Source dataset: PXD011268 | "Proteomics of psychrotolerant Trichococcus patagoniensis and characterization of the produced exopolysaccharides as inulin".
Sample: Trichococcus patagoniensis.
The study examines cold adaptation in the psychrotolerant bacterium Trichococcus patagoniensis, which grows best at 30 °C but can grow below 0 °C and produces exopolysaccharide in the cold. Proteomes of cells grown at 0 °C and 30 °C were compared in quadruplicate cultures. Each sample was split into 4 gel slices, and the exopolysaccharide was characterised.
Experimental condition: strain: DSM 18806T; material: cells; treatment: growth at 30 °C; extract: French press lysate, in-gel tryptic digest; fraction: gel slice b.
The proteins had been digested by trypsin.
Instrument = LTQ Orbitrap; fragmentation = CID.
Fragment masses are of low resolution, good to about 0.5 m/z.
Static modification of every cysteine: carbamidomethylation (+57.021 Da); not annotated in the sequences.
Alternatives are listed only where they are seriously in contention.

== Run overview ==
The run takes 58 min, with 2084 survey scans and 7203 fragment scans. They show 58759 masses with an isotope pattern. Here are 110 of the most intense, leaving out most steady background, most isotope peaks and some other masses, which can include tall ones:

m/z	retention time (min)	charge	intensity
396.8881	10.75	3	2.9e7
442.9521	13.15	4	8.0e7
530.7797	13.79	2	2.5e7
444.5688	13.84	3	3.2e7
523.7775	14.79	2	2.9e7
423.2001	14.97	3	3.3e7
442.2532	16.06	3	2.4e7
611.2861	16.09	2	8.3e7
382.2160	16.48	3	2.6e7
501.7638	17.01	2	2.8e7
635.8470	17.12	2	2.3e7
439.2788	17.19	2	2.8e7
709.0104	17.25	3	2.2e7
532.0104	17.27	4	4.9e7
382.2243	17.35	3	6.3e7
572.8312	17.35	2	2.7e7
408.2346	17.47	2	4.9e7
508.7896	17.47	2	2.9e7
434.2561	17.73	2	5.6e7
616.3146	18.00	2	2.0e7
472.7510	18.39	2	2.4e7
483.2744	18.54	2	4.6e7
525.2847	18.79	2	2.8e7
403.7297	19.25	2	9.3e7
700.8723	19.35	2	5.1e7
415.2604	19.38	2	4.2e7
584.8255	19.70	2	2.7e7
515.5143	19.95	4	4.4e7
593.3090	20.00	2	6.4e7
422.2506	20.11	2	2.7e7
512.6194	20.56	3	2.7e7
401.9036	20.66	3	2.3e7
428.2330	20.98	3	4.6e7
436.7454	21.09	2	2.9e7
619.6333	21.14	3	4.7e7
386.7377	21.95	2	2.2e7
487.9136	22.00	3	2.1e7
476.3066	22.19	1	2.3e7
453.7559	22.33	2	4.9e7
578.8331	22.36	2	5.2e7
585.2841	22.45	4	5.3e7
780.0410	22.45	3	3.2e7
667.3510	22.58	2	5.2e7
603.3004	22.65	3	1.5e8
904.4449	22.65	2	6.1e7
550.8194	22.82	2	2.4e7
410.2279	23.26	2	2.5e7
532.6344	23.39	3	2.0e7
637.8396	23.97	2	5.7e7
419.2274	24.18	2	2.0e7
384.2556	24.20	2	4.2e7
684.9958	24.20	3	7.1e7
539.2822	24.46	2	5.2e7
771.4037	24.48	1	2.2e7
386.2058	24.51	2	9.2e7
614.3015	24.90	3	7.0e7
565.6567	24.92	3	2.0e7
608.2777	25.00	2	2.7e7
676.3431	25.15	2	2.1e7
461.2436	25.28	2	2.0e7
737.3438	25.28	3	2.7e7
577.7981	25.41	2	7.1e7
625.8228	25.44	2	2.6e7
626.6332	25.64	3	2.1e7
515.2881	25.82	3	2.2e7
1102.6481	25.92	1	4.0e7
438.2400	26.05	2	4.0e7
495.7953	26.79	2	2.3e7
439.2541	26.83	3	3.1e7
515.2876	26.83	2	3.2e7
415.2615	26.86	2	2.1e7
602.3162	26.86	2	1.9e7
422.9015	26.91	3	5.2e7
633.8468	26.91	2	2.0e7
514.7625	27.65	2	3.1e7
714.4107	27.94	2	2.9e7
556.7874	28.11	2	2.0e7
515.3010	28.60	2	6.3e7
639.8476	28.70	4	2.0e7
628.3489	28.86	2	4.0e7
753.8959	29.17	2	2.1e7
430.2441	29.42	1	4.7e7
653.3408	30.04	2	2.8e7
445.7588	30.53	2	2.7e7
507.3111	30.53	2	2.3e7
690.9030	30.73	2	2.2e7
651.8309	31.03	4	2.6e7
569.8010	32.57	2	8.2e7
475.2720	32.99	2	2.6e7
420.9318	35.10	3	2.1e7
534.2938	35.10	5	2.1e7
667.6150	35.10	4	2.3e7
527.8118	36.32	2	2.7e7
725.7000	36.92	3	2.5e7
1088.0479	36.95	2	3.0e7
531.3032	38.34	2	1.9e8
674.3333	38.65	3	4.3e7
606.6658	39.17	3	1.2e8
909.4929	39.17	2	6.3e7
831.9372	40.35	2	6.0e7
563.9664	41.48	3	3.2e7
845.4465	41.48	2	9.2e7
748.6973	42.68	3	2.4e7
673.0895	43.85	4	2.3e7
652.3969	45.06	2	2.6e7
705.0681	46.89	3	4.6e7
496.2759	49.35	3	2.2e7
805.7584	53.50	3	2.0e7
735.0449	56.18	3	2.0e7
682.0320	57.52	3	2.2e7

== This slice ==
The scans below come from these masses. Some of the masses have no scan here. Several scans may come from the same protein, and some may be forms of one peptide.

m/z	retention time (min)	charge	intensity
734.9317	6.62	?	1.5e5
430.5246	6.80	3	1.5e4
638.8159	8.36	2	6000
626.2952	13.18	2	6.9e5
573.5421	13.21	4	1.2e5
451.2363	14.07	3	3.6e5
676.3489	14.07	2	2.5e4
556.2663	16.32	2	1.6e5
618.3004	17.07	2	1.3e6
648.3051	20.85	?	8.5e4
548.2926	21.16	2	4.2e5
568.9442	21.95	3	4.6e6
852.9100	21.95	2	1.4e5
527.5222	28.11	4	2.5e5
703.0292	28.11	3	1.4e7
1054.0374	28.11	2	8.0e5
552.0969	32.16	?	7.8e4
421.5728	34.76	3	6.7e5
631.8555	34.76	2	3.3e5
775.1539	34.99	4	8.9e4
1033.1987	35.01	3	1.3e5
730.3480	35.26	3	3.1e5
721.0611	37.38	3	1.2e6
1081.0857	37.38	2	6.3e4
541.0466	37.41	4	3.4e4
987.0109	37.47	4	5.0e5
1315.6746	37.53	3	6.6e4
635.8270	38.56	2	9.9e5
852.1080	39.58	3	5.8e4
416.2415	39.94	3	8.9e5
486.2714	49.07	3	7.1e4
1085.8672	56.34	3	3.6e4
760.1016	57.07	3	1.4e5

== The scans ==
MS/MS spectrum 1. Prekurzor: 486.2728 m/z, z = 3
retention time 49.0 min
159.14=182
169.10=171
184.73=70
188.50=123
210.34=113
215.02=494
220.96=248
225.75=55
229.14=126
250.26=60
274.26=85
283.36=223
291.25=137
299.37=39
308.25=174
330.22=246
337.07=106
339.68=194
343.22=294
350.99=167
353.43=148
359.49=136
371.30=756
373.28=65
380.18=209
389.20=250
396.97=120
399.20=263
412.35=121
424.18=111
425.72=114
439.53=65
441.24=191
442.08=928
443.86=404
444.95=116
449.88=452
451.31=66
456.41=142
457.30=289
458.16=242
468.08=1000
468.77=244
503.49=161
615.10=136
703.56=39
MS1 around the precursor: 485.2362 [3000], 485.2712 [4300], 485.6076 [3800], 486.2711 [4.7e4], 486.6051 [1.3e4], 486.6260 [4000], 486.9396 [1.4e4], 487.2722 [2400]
ID: no confident match

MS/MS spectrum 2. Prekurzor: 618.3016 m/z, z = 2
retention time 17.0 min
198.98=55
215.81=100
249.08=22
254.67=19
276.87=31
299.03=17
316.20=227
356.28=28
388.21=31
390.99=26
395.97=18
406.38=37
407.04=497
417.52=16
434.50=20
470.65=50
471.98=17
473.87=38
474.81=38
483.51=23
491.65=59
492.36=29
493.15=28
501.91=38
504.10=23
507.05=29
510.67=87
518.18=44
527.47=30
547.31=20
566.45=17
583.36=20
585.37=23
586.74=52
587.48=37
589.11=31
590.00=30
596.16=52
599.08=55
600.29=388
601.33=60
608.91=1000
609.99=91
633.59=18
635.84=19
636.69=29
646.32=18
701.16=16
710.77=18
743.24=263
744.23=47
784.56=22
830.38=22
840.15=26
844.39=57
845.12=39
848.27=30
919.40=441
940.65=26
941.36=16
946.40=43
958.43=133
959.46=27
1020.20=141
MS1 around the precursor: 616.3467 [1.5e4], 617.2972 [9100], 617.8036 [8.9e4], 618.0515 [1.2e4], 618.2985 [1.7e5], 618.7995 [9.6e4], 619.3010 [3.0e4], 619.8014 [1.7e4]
ID: NTTPDSITMQK
Reliability: highly likely
Fragment annotation: 608.91 precursor-18^2+ | 919.40 y(8) | 1020.20 y(9) | 215.81 b(2) | 510.67 y(9)^2+ | 198.98 b(2)-17 | 599.08 b(6)-17 | 507.05 y(4)

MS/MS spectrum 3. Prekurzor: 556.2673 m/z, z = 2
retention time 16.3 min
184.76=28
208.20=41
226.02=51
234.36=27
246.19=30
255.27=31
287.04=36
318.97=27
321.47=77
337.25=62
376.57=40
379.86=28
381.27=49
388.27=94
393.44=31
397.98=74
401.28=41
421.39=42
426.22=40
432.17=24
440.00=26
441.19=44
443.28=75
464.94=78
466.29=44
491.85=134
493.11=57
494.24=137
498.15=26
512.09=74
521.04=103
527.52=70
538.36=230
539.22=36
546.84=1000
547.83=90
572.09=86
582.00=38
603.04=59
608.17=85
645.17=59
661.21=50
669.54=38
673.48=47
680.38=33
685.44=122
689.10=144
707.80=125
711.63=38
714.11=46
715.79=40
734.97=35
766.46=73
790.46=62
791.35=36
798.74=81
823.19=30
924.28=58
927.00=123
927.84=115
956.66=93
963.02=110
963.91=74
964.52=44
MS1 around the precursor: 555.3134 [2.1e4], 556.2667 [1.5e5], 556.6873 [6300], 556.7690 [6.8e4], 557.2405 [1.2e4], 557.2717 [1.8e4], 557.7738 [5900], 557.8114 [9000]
ID: ALEEGSGFSSK
Reliability: highly likely
Fragment annotation: 546.84 precursor-18^2+ | 521.04 y(10)^2+ | 798.74 y(8) | 321.47 y(3) | 669.54 y(7) | 234.36 y(2)

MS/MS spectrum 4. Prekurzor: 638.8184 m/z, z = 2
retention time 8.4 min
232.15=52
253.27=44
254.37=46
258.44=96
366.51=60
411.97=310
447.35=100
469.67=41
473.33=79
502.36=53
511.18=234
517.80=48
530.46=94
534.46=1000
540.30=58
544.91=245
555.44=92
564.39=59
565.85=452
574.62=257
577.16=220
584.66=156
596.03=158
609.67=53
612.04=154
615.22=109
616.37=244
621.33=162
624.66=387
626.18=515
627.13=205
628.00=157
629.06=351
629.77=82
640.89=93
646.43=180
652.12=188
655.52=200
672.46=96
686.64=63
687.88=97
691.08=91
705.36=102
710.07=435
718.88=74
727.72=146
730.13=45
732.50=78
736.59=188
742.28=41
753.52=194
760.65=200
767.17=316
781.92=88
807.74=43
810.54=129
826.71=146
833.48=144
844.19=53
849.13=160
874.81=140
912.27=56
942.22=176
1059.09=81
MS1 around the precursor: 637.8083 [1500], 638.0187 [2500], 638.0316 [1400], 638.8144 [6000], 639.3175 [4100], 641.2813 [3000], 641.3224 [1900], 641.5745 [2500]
ID: no confident match

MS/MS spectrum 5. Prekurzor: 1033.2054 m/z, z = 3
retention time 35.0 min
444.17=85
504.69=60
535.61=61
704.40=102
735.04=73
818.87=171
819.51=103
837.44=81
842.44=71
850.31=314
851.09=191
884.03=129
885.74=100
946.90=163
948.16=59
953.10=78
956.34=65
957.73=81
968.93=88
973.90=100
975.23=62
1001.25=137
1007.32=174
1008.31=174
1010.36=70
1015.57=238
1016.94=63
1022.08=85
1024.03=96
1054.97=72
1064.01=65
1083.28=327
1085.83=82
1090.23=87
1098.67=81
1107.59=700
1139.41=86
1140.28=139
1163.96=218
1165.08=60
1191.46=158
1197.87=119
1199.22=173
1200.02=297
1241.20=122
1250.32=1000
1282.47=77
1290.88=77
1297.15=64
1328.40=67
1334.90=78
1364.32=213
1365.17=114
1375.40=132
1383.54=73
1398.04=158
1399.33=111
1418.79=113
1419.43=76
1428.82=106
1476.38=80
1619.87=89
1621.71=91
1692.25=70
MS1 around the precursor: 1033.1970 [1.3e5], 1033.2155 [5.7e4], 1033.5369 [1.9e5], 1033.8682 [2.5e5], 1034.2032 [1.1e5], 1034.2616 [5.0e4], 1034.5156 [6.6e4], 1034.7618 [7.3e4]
ID: ELQEVTAISLNEAPTNKEVVLDEATAANK
Reliability: almost certain
Fragment annotation: 1250.32 y(24)^2+ | 1107.59 y(21)^2+ | 1083.28 b(20)^2+ | 850.31 y(16)^2+ | 1200.02 y(23)^2+ | 1163.96 y(22)^2+ | 1364.32 y(26)^2+ | 1007.32 y(19)^2+ | 1140.28 b(21)^2+ | 1241.20 y(24)-18^2+ | 1197.87 b(22)^2+ | 819.51 y(8) | 704.40 y(7) | 1098.67 y(21)-18^2+ | 1290.88 y(25)-18^2+ | 1383.54 b(26)^2+ | 1054.97 y(20)-18^2+ | 1064.01 y(20)^2+

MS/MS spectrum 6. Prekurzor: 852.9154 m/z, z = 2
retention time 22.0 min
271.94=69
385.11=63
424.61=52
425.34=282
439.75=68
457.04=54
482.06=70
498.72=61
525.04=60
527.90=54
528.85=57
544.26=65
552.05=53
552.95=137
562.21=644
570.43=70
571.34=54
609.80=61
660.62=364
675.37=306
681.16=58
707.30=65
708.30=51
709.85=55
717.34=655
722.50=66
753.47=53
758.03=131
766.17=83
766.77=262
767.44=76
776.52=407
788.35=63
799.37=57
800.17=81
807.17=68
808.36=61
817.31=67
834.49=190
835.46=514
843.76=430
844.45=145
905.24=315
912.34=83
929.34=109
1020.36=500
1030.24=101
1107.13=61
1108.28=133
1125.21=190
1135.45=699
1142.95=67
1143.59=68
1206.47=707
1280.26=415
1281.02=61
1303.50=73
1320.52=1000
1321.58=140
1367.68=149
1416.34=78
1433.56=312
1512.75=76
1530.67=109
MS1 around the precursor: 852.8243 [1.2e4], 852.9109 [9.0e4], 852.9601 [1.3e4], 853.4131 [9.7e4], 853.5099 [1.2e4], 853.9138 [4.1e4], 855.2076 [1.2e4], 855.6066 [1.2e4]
ID: TAVLNADDETIHSYR
Reliability: almost certain
Fragment annotation: 1320.52 y(11) | 1206.47 y(10) | 1135.45 y(9) | 717.34 y(12)^2+ | 562.21 y(4) | 1020.36 y(8) | 843.76 precursor-18^2+ | 776.52 y(6) | 660.62 y(11)^2+ | 905.24 y(7) | 1433.56 y(12) | 675.37 y(5) | 425.34 y(3) | 766.77 y(13)^2+ | 1367.68 b(13) | 1321.58 y(11) 13C | 758.03 y(13)-18^2+ | 929.34 b(9) | 1530.67 b(14) | 1030.24 b(10) | 912.34 b(9)-17 | 800.17 b(8) | 1512.75 b(14)-18 | 1303.50 y(11)-17 | 482.06 b(5)-17 | 570.43 b(6) | 271.94 b(3) | 1143.59 b(11) | 544.26 y(4)-18 | 385.11 b(4)

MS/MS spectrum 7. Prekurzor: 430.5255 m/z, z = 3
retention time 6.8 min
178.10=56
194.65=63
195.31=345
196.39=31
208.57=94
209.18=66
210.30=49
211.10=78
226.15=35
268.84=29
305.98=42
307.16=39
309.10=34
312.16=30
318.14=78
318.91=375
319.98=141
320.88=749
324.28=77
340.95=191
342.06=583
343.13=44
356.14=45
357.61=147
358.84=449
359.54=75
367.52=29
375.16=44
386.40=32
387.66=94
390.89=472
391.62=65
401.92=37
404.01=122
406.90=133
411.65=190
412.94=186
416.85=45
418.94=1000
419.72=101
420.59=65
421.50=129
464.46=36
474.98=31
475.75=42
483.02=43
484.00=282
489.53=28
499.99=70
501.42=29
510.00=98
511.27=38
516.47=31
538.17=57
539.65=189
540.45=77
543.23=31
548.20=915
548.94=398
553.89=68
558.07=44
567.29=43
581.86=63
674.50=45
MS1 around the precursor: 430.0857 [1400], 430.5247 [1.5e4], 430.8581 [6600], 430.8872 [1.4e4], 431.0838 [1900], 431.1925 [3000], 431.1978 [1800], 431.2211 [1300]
ID: GHEADYNDRGR
Reliability: almost certain
Fragment annotation: 548.20 y(9)^2+ | 390.89 y(6)^2+ | 484.00 y(8)^2+ | 411.65 y(10)^3+ | 510.00 b(5)

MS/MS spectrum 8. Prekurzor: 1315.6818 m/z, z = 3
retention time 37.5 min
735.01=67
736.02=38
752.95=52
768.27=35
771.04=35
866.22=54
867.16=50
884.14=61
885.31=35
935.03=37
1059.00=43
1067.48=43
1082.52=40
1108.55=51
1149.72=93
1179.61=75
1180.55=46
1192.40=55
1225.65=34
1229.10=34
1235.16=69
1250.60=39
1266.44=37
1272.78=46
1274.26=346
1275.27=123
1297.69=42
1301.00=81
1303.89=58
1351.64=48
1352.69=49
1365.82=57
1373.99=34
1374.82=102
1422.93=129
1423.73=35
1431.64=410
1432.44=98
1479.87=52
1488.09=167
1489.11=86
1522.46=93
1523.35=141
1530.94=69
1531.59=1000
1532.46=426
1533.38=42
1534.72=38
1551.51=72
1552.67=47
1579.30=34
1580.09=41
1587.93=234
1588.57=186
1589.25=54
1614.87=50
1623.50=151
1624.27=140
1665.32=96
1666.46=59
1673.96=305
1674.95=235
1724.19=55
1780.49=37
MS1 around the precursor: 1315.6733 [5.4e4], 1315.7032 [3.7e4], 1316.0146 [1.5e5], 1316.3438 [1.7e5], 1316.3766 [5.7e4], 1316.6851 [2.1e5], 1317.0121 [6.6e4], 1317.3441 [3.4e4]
Relative to scan 5, this peptide measures about 847.43 Da heavier. Moved by the same mass, divided by the ion's charge: that scan's y(16)^2+ to 1274.26 (y(24)^2+ here), y(20)^2+ to 1488.09 (y(28)^2+ here), y(21)^2+ to 1531.59 (y(29)^2+ here), y(22)^2+ to 1587.93 (y(30)^2+ here), y(23)^2+ to 1623.50 (y(31)^2+ here).
ID: ELQEVTAISLNEAPTNKEVVLDEATAANKTYGAVAER
Reliability: highly likely
Fragment annotation: 1531.59 y(29)^2+ | 1431.64 y(27)^2+ | 1274.26 y(24)^2+ | 1673.96 y(32)^2+ | 1587.93 y(30)^2+ | 1488.09 y(28)^2+ | 1623.50 y(31)^2+ | 1422.93 y(14) or y(27)-17^2+ | 1665.32 y(32)-17^2+ or y(32)-18^2+ | 1522.46 y(29)-18^2+ | 1149.72 y(33)^3+ | 1301.00 y(25)-18^2+ or y(25)-17^2+ | 1179.61 y(11) | 1108.55 y(10) | 1352.69 y(13) 13C | 1351.64 y(13) | 1067.48 b(10)-17 | 1297.69 b(24)^2+ | 1250.60 y(12) | 1534.72 y(15)-17 | 1225.65 y(23)^2+

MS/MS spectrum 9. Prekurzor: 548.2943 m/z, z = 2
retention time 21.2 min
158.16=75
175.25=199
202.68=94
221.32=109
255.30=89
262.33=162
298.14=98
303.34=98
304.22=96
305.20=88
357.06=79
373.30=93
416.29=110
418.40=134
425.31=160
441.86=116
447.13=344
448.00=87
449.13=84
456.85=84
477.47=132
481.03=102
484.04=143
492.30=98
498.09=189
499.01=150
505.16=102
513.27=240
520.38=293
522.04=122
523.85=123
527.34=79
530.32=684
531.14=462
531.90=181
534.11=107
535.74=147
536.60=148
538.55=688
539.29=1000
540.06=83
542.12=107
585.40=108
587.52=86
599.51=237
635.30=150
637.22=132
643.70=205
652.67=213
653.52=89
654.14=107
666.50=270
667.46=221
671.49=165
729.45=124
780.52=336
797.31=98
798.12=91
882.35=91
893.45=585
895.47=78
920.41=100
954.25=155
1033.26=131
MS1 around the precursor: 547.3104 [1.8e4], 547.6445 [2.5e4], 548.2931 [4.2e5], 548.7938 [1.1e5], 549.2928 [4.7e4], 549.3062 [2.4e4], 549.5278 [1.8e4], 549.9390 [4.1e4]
ID: TTINQIYSR
Reliability: almost certain
Fragment annotation: 539.29 precursor-18^2+ | 538.55 y(4) | 893.45 y(7) | 447.13 y(7)^2+ | 780.52 y(6) | 520.38 y(4)-18 | 666.50 y(5) | 175.25 y(1) or a(2) | 498.09 y(8)^2+ | 671.49 b(6) | 262.33 y(2) | 425.31 y(3) | 158.16 y(1)-17

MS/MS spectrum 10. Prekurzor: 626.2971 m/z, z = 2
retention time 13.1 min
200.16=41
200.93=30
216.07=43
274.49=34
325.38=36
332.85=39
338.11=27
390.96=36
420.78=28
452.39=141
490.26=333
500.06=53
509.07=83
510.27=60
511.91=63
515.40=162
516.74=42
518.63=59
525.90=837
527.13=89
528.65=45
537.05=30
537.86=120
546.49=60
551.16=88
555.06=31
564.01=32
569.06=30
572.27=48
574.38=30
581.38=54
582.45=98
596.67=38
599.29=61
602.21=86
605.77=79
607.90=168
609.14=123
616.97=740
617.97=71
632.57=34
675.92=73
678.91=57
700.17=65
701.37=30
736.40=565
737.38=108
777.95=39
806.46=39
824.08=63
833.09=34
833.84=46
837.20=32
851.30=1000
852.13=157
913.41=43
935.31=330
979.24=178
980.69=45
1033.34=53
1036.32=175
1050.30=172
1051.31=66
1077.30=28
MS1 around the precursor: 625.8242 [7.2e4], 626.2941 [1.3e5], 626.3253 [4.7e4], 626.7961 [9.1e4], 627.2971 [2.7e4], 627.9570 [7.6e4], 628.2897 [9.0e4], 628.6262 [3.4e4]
Relative to scan 2, this peptide measures about 15.99 Da heavier. Recurring here: scan 2's b(2). Shifted by that mass: scan 2's y(8) to 935.31, y(9) to 1036.32.
ID: NTTPDSITM(ox)QK
Reliability: more likely than not
Fragment annotation: 616.97 precursor-18^2+ | 935.31 y(8) | 1036.32 y(9) | 599.29 b(6)-17 | 216.07 b(2)

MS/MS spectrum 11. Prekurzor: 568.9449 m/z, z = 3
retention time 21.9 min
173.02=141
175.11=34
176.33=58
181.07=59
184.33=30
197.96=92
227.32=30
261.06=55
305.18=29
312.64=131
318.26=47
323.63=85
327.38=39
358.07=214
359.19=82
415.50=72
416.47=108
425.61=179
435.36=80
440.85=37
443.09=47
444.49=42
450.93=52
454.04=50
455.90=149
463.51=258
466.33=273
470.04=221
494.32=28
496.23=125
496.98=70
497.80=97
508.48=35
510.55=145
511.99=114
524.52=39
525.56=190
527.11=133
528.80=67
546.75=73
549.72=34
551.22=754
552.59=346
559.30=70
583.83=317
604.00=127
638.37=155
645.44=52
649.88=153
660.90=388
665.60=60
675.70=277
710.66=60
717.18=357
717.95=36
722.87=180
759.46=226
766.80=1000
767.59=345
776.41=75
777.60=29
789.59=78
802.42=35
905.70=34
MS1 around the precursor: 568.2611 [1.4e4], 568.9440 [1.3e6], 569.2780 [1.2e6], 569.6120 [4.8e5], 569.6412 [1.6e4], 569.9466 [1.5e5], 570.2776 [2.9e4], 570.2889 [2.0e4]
The same neutral mass as scan 6, at another charge and at about the same time. The peaks in common include that scan's y(3), y(5), y(7) and y(11)^2+.
ID: TAVLNADDETIHSYR
Reliability: almost certain
Fragment annotation: 660.90 y(11)^2+ | 552.59 b(6)-18 | 675.70 y(5) | 425.61 y(3) | 604.00 y(10)^2+ | 511.99 y(13)^3+ | 905.70 y(7)

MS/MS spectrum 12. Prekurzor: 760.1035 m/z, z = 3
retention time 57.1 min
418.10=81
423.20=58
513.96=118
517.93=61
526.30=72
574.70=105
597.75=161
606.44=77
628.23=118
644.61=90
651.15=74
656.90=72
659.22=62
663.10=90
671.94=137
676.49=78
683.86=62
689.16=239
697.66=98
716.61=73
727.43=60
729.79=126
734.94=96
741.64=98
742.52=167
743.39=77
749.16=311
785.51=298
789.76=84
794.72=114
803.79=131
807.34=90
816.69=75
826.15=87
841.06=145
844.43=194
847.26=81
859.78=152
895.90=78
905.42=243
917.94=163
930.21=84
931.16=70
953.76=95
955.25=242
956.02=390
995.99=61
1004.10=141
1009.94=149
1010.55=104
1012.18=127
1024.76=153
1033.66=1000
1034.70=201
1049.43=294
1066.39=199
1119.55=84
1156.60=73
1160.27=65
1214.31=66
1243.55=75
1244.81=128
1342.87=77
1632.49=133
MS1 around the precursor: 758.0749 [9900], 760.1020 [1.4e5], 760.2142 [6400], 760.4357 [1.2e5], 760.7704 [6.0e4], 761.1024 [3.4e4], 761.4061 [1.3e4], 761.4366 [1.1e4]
ID: VIGVTGTN(deam)GKTTVTYLVEAILK
Reliability: highly likely
Fragment annotation: 1033.66 y(20)^2+ | 956.02 y(18)^2+ | 785.51 y(7) | 1049.43 y(9) | 905.42 y(17)^2+ | 1066.39 b(21)^2+ | 844.43 b(17)-18^2+ | 917.94 b(18)^2+ | 1009.94 b(20)^2+ | 803.79 b(16)^2+ | 628.23 b(7) | 574.70 y(10)^2+ | 953.76 b(19)^2+ | 826.15 y(15)^2+ | 895.90 y(17)-18^2+ | 656.90 b(14)-18^2+ | 995.99 y(19)-18^2+

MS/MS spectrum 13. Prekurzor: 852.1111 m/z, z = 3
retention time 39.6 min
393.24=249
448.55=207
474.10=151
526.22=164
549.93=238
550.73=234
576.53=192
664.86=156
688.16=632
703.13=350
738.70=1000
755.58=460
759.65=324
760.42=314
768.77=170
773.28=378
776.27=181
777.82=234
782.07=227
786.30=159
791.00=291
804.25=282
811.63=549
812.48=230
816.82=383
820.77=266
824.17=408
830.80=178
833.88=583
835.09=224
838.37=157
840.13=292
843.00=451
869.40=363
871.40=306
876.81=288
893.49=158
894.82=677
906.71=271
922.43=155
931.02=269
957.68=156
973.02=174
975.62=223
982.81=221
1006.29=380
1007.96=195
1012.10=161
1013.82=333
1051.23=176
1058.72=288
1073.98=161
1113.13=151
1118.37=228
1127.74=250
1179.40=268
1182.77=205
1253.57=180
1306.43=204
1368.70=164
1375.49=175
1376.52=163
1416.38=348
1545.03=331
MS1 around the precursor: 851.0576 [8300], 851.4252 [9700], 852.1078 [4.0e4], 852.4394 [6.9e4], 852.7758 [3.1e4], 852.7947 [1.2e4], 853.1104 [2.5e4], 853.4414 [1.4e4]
ID: VTVQTTQNQLSTDYYPALIVDGK
Reliability: highly likely
Fragment annotation: 1013.82 y(18)^2+ | 777.82 y(14)^2+ | 975.62 y(9) | 1253.57 y(11)

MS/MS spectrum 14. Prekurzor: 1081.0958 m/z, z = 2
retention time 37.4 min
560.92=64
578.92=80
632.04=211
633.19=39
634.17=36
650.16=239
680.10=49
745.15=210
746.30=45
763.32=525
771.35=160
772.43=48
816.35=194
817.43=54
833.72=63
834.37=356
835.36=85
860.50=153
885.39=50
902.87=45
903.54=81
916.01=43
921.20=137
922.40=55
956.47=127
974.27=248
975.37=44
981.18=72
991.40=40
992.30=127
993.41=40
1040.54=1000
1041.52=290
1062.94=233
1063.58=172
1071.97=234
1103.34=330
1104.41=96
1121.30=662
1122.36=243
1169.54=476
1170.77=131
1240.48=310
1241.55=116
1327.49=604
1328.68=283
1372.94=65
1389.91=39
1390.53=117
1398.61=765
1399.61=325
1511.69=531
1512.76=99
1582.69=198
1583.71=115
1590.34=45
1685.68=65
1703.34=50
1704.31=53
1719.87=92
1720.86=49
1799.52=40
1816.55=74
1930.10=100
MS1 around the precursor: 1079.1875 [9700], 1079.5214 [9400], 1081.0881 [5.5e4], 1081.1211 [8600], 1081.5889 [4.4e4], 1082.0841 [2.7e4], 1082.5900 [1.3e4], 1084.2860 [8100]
ID: EAIQHAIASAEPGDTVILLGR
Reliability: highly likely
Fragment annotation: 1040.54 y(10) | 1398.61 y(14) | 1121.30 b(11) | 1327.49 y(13) | 1511.69 y(15) | 763.32 b(7) | 1169.54 y(11) | 834.37 b(8) | 1103.34 b(11)-18 | 1399.61 y(14) 13C | 1240.48 y(12) | 1041.52 y(10) 13C | 1328.68 y(13) 13C | 974.27 b(10)-18 | 1122.36 b(11) 13C | 650.16 b(6) | 1071.97 precursor-18^2+ | 632.04 b(6)-18 | 745.15 b(7)-18 | 1582.69 y(16) | 816.35 b(8)-18 | 771.35 y(7) | 860.50 y(17)^2+ | 921.20 b(9) | 992.30 b(10) | 1390.53 b(14) | 1241.55 y(12) 13C | 1583.71 y(16) 13C | 1930.10 b(19) | 1512.76 y(15) 13C | 1719.87 y(17) | 835.36 b(8) 13C | 578.92 b(5) | 1816.55 b(18) | 981.18 y(19)^2+ | 1685.68 b(17)-18 | 922.40 b(9) 13C | 1720.86 y(17) 13C | 772.43 y(7) 13C | 993.41 b(10) 13C

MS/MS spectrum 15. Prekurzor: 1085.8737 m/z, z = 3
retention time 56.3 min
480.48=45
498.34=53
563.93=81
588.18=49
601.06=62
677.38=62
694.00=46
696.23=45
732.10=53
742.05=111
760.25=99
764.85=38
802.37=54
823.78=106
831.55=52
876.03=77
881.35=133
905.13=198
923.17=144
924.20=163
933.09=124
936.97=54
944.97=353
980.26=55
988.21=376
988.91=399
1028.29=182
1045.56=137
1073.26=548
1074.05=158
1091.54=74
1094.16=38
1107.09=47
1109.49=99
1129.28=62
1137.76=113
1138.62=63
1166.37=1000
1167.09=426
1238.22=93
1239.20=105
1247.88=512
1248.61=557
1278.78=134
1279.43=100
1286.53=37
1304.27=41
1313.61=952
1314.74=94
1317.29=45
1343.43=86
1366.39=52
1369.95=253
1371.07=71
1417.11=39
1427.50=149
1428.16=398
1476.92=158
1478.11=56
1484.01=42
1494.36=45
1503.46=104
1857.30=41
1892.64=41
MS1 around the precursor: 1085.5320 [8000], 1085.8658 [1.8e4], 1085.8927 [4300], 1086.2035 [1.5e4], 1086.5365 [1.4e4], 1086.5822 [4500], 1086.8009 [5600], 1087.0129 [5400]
ID: TAEVDIMYGEGISQVGEIIDMASEKDIVNK at M+1
Reliability: highly likely
Fragment annotation: 1166.37 b(11) or y(22)^2+ | 1313.61 y(24)^2+ | 1248.61 y(23)^2+ | 1073.26 y(20)^2+ | 988.91 y(18)^2+ | 1428.16 y(26)^2+ | 944.97 y(17)^2+ | 1369.95 y(25)^2+ | 1028.29 y(28)^3+ | 923.17 b(8) | 881.35 y(16)^2+ or b(17)-18^2+ | 1239.20 y(23)-18^2+ | 1279.43 b(12) | 760.25 b(7) | 1109.49 b(10) | 1091.54 b(10)-18 | 1129.28 y(21)-18^2+ | 498.34 b(5)-18 | 831.55 y(15)^2+ | 588.18 y(5)

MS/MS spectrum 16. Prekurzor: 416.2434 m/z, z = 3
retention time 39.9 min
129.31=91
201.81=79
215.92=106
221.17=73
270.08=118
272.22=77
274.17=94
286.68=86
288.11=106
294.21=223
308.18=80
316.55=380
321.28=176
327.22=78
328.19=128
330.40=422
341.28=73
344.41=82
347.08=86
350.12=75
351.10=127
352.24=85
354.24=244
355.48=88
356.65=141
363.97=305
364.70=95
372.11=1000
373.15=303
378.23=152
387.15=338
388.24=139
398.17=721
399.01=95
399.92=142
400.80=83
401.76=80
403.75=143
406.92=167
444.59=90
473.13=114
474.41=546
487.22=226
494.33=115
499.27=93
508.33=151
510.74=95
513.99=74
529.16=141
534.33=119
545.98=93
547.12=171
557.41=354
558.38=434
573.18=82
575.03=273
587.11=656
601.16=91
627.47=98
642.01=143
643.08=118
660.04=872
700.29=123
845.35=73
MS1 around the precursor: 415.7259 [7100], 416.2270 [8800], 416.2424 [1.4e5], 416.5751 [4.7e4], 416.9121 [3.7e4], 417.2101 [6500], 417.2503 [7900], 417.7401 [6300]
ID: MKATDLIDVLK
Reliability: almost certain
Fragment annotation: 660.04 b(6) | 587.11 y(5) | 474.41 y(4) | 558.38 y(10)^2+ | 330.40 b(6)^2+ | 387.15 b(7)^2+ | 294.21 y(5)^2+ | 547.12 b(5) | 378.23 b(7)-18^2+ | 700.29 y(6) | 494.33 y(9)^2+ or b(9)^2+ | 274.17 b(5)^2+ | 444.59 b(8)^2+

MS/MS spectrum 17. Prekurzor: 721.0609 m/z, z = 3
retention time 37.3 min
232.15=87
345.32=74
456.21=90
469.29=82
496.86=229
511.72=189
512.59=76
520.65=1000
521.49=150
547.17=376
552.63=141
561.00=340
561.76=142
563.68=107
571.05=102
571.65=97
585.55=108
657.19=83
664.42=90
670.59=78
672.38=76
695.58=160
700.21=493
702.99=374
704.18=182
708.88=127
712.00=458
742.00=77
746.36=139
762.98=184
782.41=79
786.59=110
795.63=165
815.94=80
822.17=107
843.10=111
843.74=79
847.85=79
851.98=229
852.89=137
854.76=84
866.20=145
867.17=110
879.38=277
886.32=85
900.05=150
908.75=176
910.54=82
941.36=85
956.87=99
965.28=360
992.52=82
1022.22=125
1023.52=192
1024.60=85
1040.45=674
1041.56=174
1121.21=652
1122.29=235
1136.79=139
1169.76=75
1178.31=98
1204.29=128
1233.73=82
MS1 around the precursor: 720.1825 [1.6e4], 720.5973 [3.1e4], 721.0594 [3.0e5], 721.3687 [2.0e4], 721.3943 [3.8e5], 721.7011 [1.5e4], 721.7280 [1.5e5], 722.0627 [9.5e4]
Same neutral mass as scan 14, in a different charge state and at about the same time. The peaks in common include scan 14's b(7), b(11) and y(10).
ID: EAIQHAIASAEPGDTVILLGR
Reliability: almost certain
Fragment annotation: 520.65 y(10)^2+ | 1040.45 y(10) | 1121.21 b(11) | 700.21 y(14)^2+ | 965.28 b(19)^2+ | 561.00 b(11)^2+ | 1122.29 b(11) 13C | 496.86 b(10)^2+ | 511.72 y(10)-18^2+ | 762.98 b(7) | 908.75 b(18)^2+ | 1041.56 y(10) 13C | 795.63 b(16)^2+ | 695.58 b(14)^2+ | 746.36 b(15)^2+ | 786.59 b(16)-18^2+ | 585.55 y(11)^2+ | 571.05 y(5) | 664.42 y(13)^2+ | 886.32 y(8)

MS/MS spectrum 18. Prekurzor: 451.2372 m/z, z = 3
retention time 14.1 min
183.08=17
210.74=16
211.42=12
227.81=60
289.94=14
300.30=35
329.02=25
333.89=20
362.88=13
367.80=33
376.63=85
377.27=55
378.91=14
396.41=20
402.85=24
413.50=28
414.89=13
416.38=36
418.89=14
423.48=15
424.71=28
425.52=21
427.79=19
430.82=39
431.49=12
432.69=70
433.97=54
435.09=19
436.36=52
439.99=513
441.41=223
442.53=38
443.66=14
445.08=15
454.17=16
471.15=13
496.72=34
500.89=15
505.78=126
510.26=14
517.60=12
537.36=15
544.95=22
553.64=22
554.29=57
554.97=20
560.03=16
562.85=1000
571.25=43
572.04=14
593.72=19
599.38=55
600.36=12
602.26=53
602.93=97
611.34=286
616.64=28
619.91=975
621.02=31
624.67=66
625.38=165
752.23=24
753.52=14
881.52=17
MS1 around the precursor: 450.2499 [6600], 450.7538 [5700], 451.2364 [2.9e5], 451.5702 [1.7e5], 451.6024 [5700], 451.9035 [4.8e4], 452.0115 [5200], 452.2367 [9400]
ID: INNEQSSYLKR
Reliability: almost certain
Fragment annotation: 562.85 y(9)^2+ | 619.91 y(10)^2+ | 441.41 y(7)^2+ | 505.78 y(8)^2+ | 377.27 y(6)^2+ | 599.38 b(5) | 416.38 y(3) | 300.30 b(5)^2+ | 600.36 b(5) 13C

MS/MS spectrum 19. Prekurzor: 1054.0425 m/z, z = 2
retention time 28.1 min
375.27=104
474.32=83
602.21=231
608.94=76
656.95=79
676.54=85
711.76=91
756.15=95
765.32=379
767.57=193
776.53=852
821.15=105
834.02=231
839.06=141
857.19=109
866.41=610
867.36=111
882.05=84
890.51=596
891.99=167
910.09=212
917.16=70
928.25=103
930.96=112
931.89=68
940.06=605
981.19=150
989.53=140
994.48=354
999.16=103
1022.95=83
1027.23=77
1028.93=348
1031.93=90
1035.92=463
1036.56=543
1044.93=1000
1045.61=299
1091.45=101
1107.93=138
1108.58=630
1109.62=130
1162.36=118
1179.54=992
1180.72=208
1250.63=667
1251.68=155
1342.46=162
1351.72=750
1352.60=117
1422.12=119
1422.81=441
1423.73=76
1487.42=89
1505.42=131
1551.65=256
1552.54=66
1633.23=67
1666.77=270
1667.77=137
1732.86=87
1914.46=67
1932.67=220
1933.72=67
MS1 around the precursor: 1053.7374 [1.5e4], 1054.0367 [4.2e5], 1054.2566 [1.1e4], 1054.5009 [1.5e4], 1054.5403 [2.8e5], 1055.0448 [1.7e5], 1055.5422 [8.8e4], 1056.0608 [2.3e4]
Compared with scan 8, the neutral mass is about 1837.95 Da lighter. Shared peaks include scan 8's y(10), y(11), y(12) and y(13).
ID: EVVLDEATAANKTYGAVAER
Reliability: almost certain
Fragment annotation: 1044.93 precursor-18^2+ | 1179.54 y(11) | 776.53 y(15)^2+ | 1351.72 y(13) | 1250.63 y(12) | 1108.58 y(10) | 866.41 y(8) | 940.06 y(18)^2+ | 890.51 y(17)^2+ | 1422.81 y(14) | 765.32 y(7) | 994.48 y(9) | 1666.77 y(16) | 1551.65 y(15) | 834.02 y(16)^2+ | 602.21 y(6) | 1180.72 y(11) 13C | 767.57 y(15)-18^2+ | 1251.68 y(12) 13C | 989.53 y(19)^2+ | 1667.77 y(16) 13C | 1109.62 y(10) 13C | 1352.60 y(13) 13C | 930.96 y(18)-18^2+ | 867.36 y(8) 13C | 375.27 y(3) | 1091.45 y(10)-17 | 711.76 y(14)^2+ | 1732.86 b(17) | 676.54 y(13)^2+ | 474.32 y(4) | 1423.73 y(14) 13C | 1552.54 y(15) 13C

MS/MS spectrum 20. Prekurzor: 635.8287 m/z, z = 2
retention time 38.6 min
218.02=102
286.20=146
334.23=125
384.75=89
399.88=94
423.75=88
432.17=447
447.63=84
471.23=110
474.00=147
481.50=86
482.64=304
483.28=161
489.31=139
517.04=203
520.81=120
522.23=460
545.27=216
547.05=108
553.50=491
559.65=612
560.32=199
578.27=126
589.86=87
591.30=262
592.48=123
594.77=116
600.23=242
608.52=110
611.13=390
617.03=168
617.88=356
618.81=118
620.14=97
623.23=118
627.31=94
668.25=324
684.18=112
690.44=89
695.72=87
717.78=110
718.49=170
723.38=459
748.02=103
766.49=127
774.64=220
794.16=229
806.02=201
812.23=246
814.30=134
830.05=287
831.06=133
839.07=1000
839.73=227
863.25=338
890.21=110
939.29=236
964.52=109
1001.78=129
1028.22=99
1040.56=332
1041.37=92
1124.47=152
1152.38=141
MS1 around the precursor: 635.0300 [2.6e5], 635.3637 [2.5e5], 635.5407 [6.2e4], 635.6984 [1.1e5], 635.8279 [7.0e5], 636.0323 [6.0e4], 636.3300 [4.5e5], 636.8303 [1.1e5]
ID: ELAYAYINWK
Reliability: more likely than not
Fragment annotation: 723.38 y(5) | 560.32 y(4) | 1124.47 b(9) | 286.20 a(3)

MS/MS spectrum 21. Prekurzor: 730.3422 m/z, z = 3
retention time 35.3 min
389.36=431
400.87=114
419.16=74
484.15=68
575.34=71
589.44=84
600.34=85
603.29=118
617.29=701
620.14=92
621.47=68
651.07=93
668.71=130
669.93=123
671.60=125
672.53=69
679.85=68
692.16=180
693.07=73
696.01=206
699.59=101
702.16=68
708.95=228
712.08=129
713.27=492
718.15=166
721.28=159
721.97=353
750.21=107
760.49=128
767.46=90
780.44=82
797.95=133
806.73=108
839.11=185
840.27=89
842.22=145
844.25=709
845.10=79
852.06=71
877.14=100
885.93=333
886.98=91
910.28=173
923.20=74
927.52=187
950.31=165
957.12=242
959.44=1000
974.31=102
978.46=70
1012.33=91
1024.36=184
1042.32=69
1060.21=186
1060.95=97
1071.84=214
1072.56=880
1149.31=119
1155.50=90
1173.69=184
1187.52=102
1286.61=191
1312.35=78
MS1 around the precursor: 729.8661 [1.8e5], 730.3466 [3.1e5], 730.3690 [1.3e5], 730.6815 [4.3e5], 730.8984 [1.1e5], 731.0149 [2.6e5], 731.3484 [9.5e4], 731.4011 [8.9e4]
ID: TGIFSAEDEKALEEGSGFSSK
Reliability: highly likely
Fragment annotation: 959.44 y(18)^2+ | 885.93 y(17)^2+ | 927.52 y(9) | 910.28 y(9)-17 | 950.31 b(9) | 842.22 y(16)^2+ | 1149.31 b(11) | 806.73 y(15)^2+ | 620.14 y(12)^2+ | 780.44 b(15)-18^2+ or y(8)-18 | 419.16 b(4) | 575.34 b(11)^2+ | 978.46 b(19)^2+

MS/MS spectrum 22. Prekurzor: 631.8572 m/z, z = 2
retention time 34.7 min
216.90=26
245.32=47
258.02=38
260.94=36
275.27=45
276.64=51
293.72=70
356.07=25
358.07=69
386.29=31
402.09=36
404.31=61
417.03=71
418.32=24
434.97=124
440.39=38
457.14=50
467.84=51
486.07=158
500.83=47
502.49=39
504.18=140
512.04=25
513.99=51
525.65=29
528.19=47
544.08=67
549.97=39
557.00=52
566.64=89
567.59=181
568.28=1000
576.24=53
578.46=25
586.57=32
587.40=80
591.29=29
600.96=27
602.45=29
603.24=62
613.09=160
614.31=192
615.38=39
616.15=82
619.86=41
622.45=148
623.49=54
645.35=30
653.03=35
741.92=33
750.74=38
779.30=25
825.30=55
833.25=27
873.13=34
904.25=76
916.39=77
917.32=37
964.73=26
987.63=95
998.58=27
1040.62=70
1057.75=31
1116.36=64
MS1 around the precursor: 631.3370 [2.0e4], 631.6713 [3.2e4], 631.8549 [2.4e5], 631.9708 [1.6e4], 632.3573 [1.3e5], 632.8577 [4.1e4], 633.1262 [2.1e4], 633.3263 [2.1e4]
ID: M(ox)KATDLIDVLK
Reliability: highly likely
Fragment annotation: 622.45 precursor-18^2+ | 987.63 y(9) | 587.40 y(5) | 916.39 y(8) | 904.25 b(8) | 1116.36 b(10) | 457.14 y(4)-17 | 258.02 b(2)-18 | 917.32 y(8) 13C

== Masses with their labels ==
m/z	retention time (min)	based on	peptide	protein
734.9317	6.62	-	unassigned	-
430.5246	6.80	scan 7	GHEADYNDRGR	murE
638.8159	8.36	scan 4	unassigned	-
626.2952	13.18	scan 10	NTTPDSITM(ox)QK (uncertain)	murE, if the peptide is right
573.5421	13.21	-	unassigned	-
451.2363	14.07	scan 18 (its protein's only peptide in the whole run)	INNEQSSYLKR	FRG domain-containing protein (A0A2T5IQ93) (rests on one peptide)
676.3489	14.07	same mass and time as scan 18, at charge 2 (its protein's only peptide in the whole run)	INNEQSSYLKR	FRG domain-containing protein (A0A2T5IQ93) (rests on one peptide)
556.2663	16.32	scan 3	ALEEGSGFSSK	AGZA family xanthine/uracil permease-like MFS transporter (A0A2T5IMZ1)
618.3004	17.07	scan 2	NTTPDSITMQK	murE
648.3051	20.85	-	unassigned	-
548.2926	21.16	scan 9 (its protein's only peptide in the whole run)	TTINQIYSR	6-phospho-beta-glucosidase (A0A2T5IDA9) (rests on one peptide)
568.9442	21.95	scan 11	TAVLNADDETIHSYR	murE
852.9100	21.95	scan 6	TAVLNADDETIHSYR	murE
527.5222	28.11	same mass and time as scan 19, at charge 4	EVVLDEATAANKTYGAVAER	Putative spermidine/putrescine transport system substrate-binding protein (A0A2T5IIH0)
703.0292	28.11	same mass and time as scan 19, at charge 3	EVVLDEATAANKTYGAVAER	Putative spermidine/putrescine transport system substrate-binding protein (A0A2T5IIH0)
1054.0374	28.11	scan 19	EVVLDEATAANKTYGAVAER	Putative spermidine/putrescine transport system substrate-binding protein (A0A2T5IIH0)
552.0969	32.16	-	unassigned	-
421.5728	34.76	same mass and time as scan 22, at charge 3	M(ox)KATDLIDVLK	murE
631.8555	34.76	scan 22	M(ox)KATDLIDVLK	murE
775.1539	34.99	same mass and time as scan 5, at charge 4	ELQEVTAISLNEAPTNKEVVLDEATAANK	Putative spermidine/putrescine transport system substrate-binding protein (A0A2T5IIH0)
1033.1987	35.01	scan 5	ELQEVTAISLNEAPTNKEVVLDEATAANK	Putative spermidine/putrescine transport system substrate-binding protein (A0A2T5IIH0)
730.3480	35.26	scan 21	TGIFSAEDEKALEEGSGFSSK	AGZA family xanthine/uracil permease-like MFS transporter (A0A2T5IMZ1)
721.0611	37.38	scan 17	EAIQHAIASAEPGDTVILLGR	murE
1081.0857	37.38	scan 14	EAIQHAIASAEPGDTVILLGR	murE
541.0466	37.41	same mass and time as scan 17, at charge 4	EAIQHAIASAEPGDTVILLGR	murE
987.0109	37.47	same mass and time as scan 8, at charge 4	ELQEVTAISLNEAPTNKEVVLDEATAANKTYGAVAER	Putative spermidine/putrescine transport system substrate-binding protein (A0A2T5IIH0)
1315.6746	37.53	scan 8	ELQEVTAISLNEAPTNKEVVLDEATAANKTYGAVAER	Putative spermidine/putrescine transport system substrate-binding protein (A0A2T5IIH0)
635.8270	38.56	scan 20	ELAYAYINWK (uncertain)	Putative spermidine/putrescine transport system substrate-binding protein (A0A2T5IIH0), if the peptide is right
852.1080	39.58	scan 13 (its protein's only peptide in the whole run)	VTVQTTQNQLSTDYYPALIVDGK	Protein involved in sex pheromone biosynthesis (A0A2T5IMB6) (rests on one peptide)
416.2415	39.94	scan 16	MKATDLIDVLK	murE
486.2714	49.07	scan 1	unassigned	-
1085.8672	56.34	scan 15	TAEVDIMYGEGISQVGEIIDMASEKDIVNK at M+1	recA
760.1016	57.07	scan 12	VIGVTGTN(deam)GKTTVTYLVEAILK	murE

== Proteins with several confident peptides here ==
- Scans 2, 6, 7, 11, 12, 14, 16, 17 and 22: 6 peptides of UDP-N-acetylmuramyl-tripeptide synthetase (murE, A0A2T5IMI4). These scans cover residues 1-11, 108-129, 154-164, 240-254 and 444-475 of its 497 residues. Scan 10 may belong here too.
- Scans 3 and 21: 2 peptides of AGZA family xanthine/uracil permease-like MFS transporter (C8U37_10565, A0A2T5IMZ1). These scans cover residues 312-332 of its 487 residues.
- Scans 5, 8 and 19: 3 peptides of Putative spermidine/putrescine transport system substrate-binding protein (C8U37_11317, A0A2T5IIH0). These scans cover residues 295-331 of its 357 residues. Scan 20 may belong here too.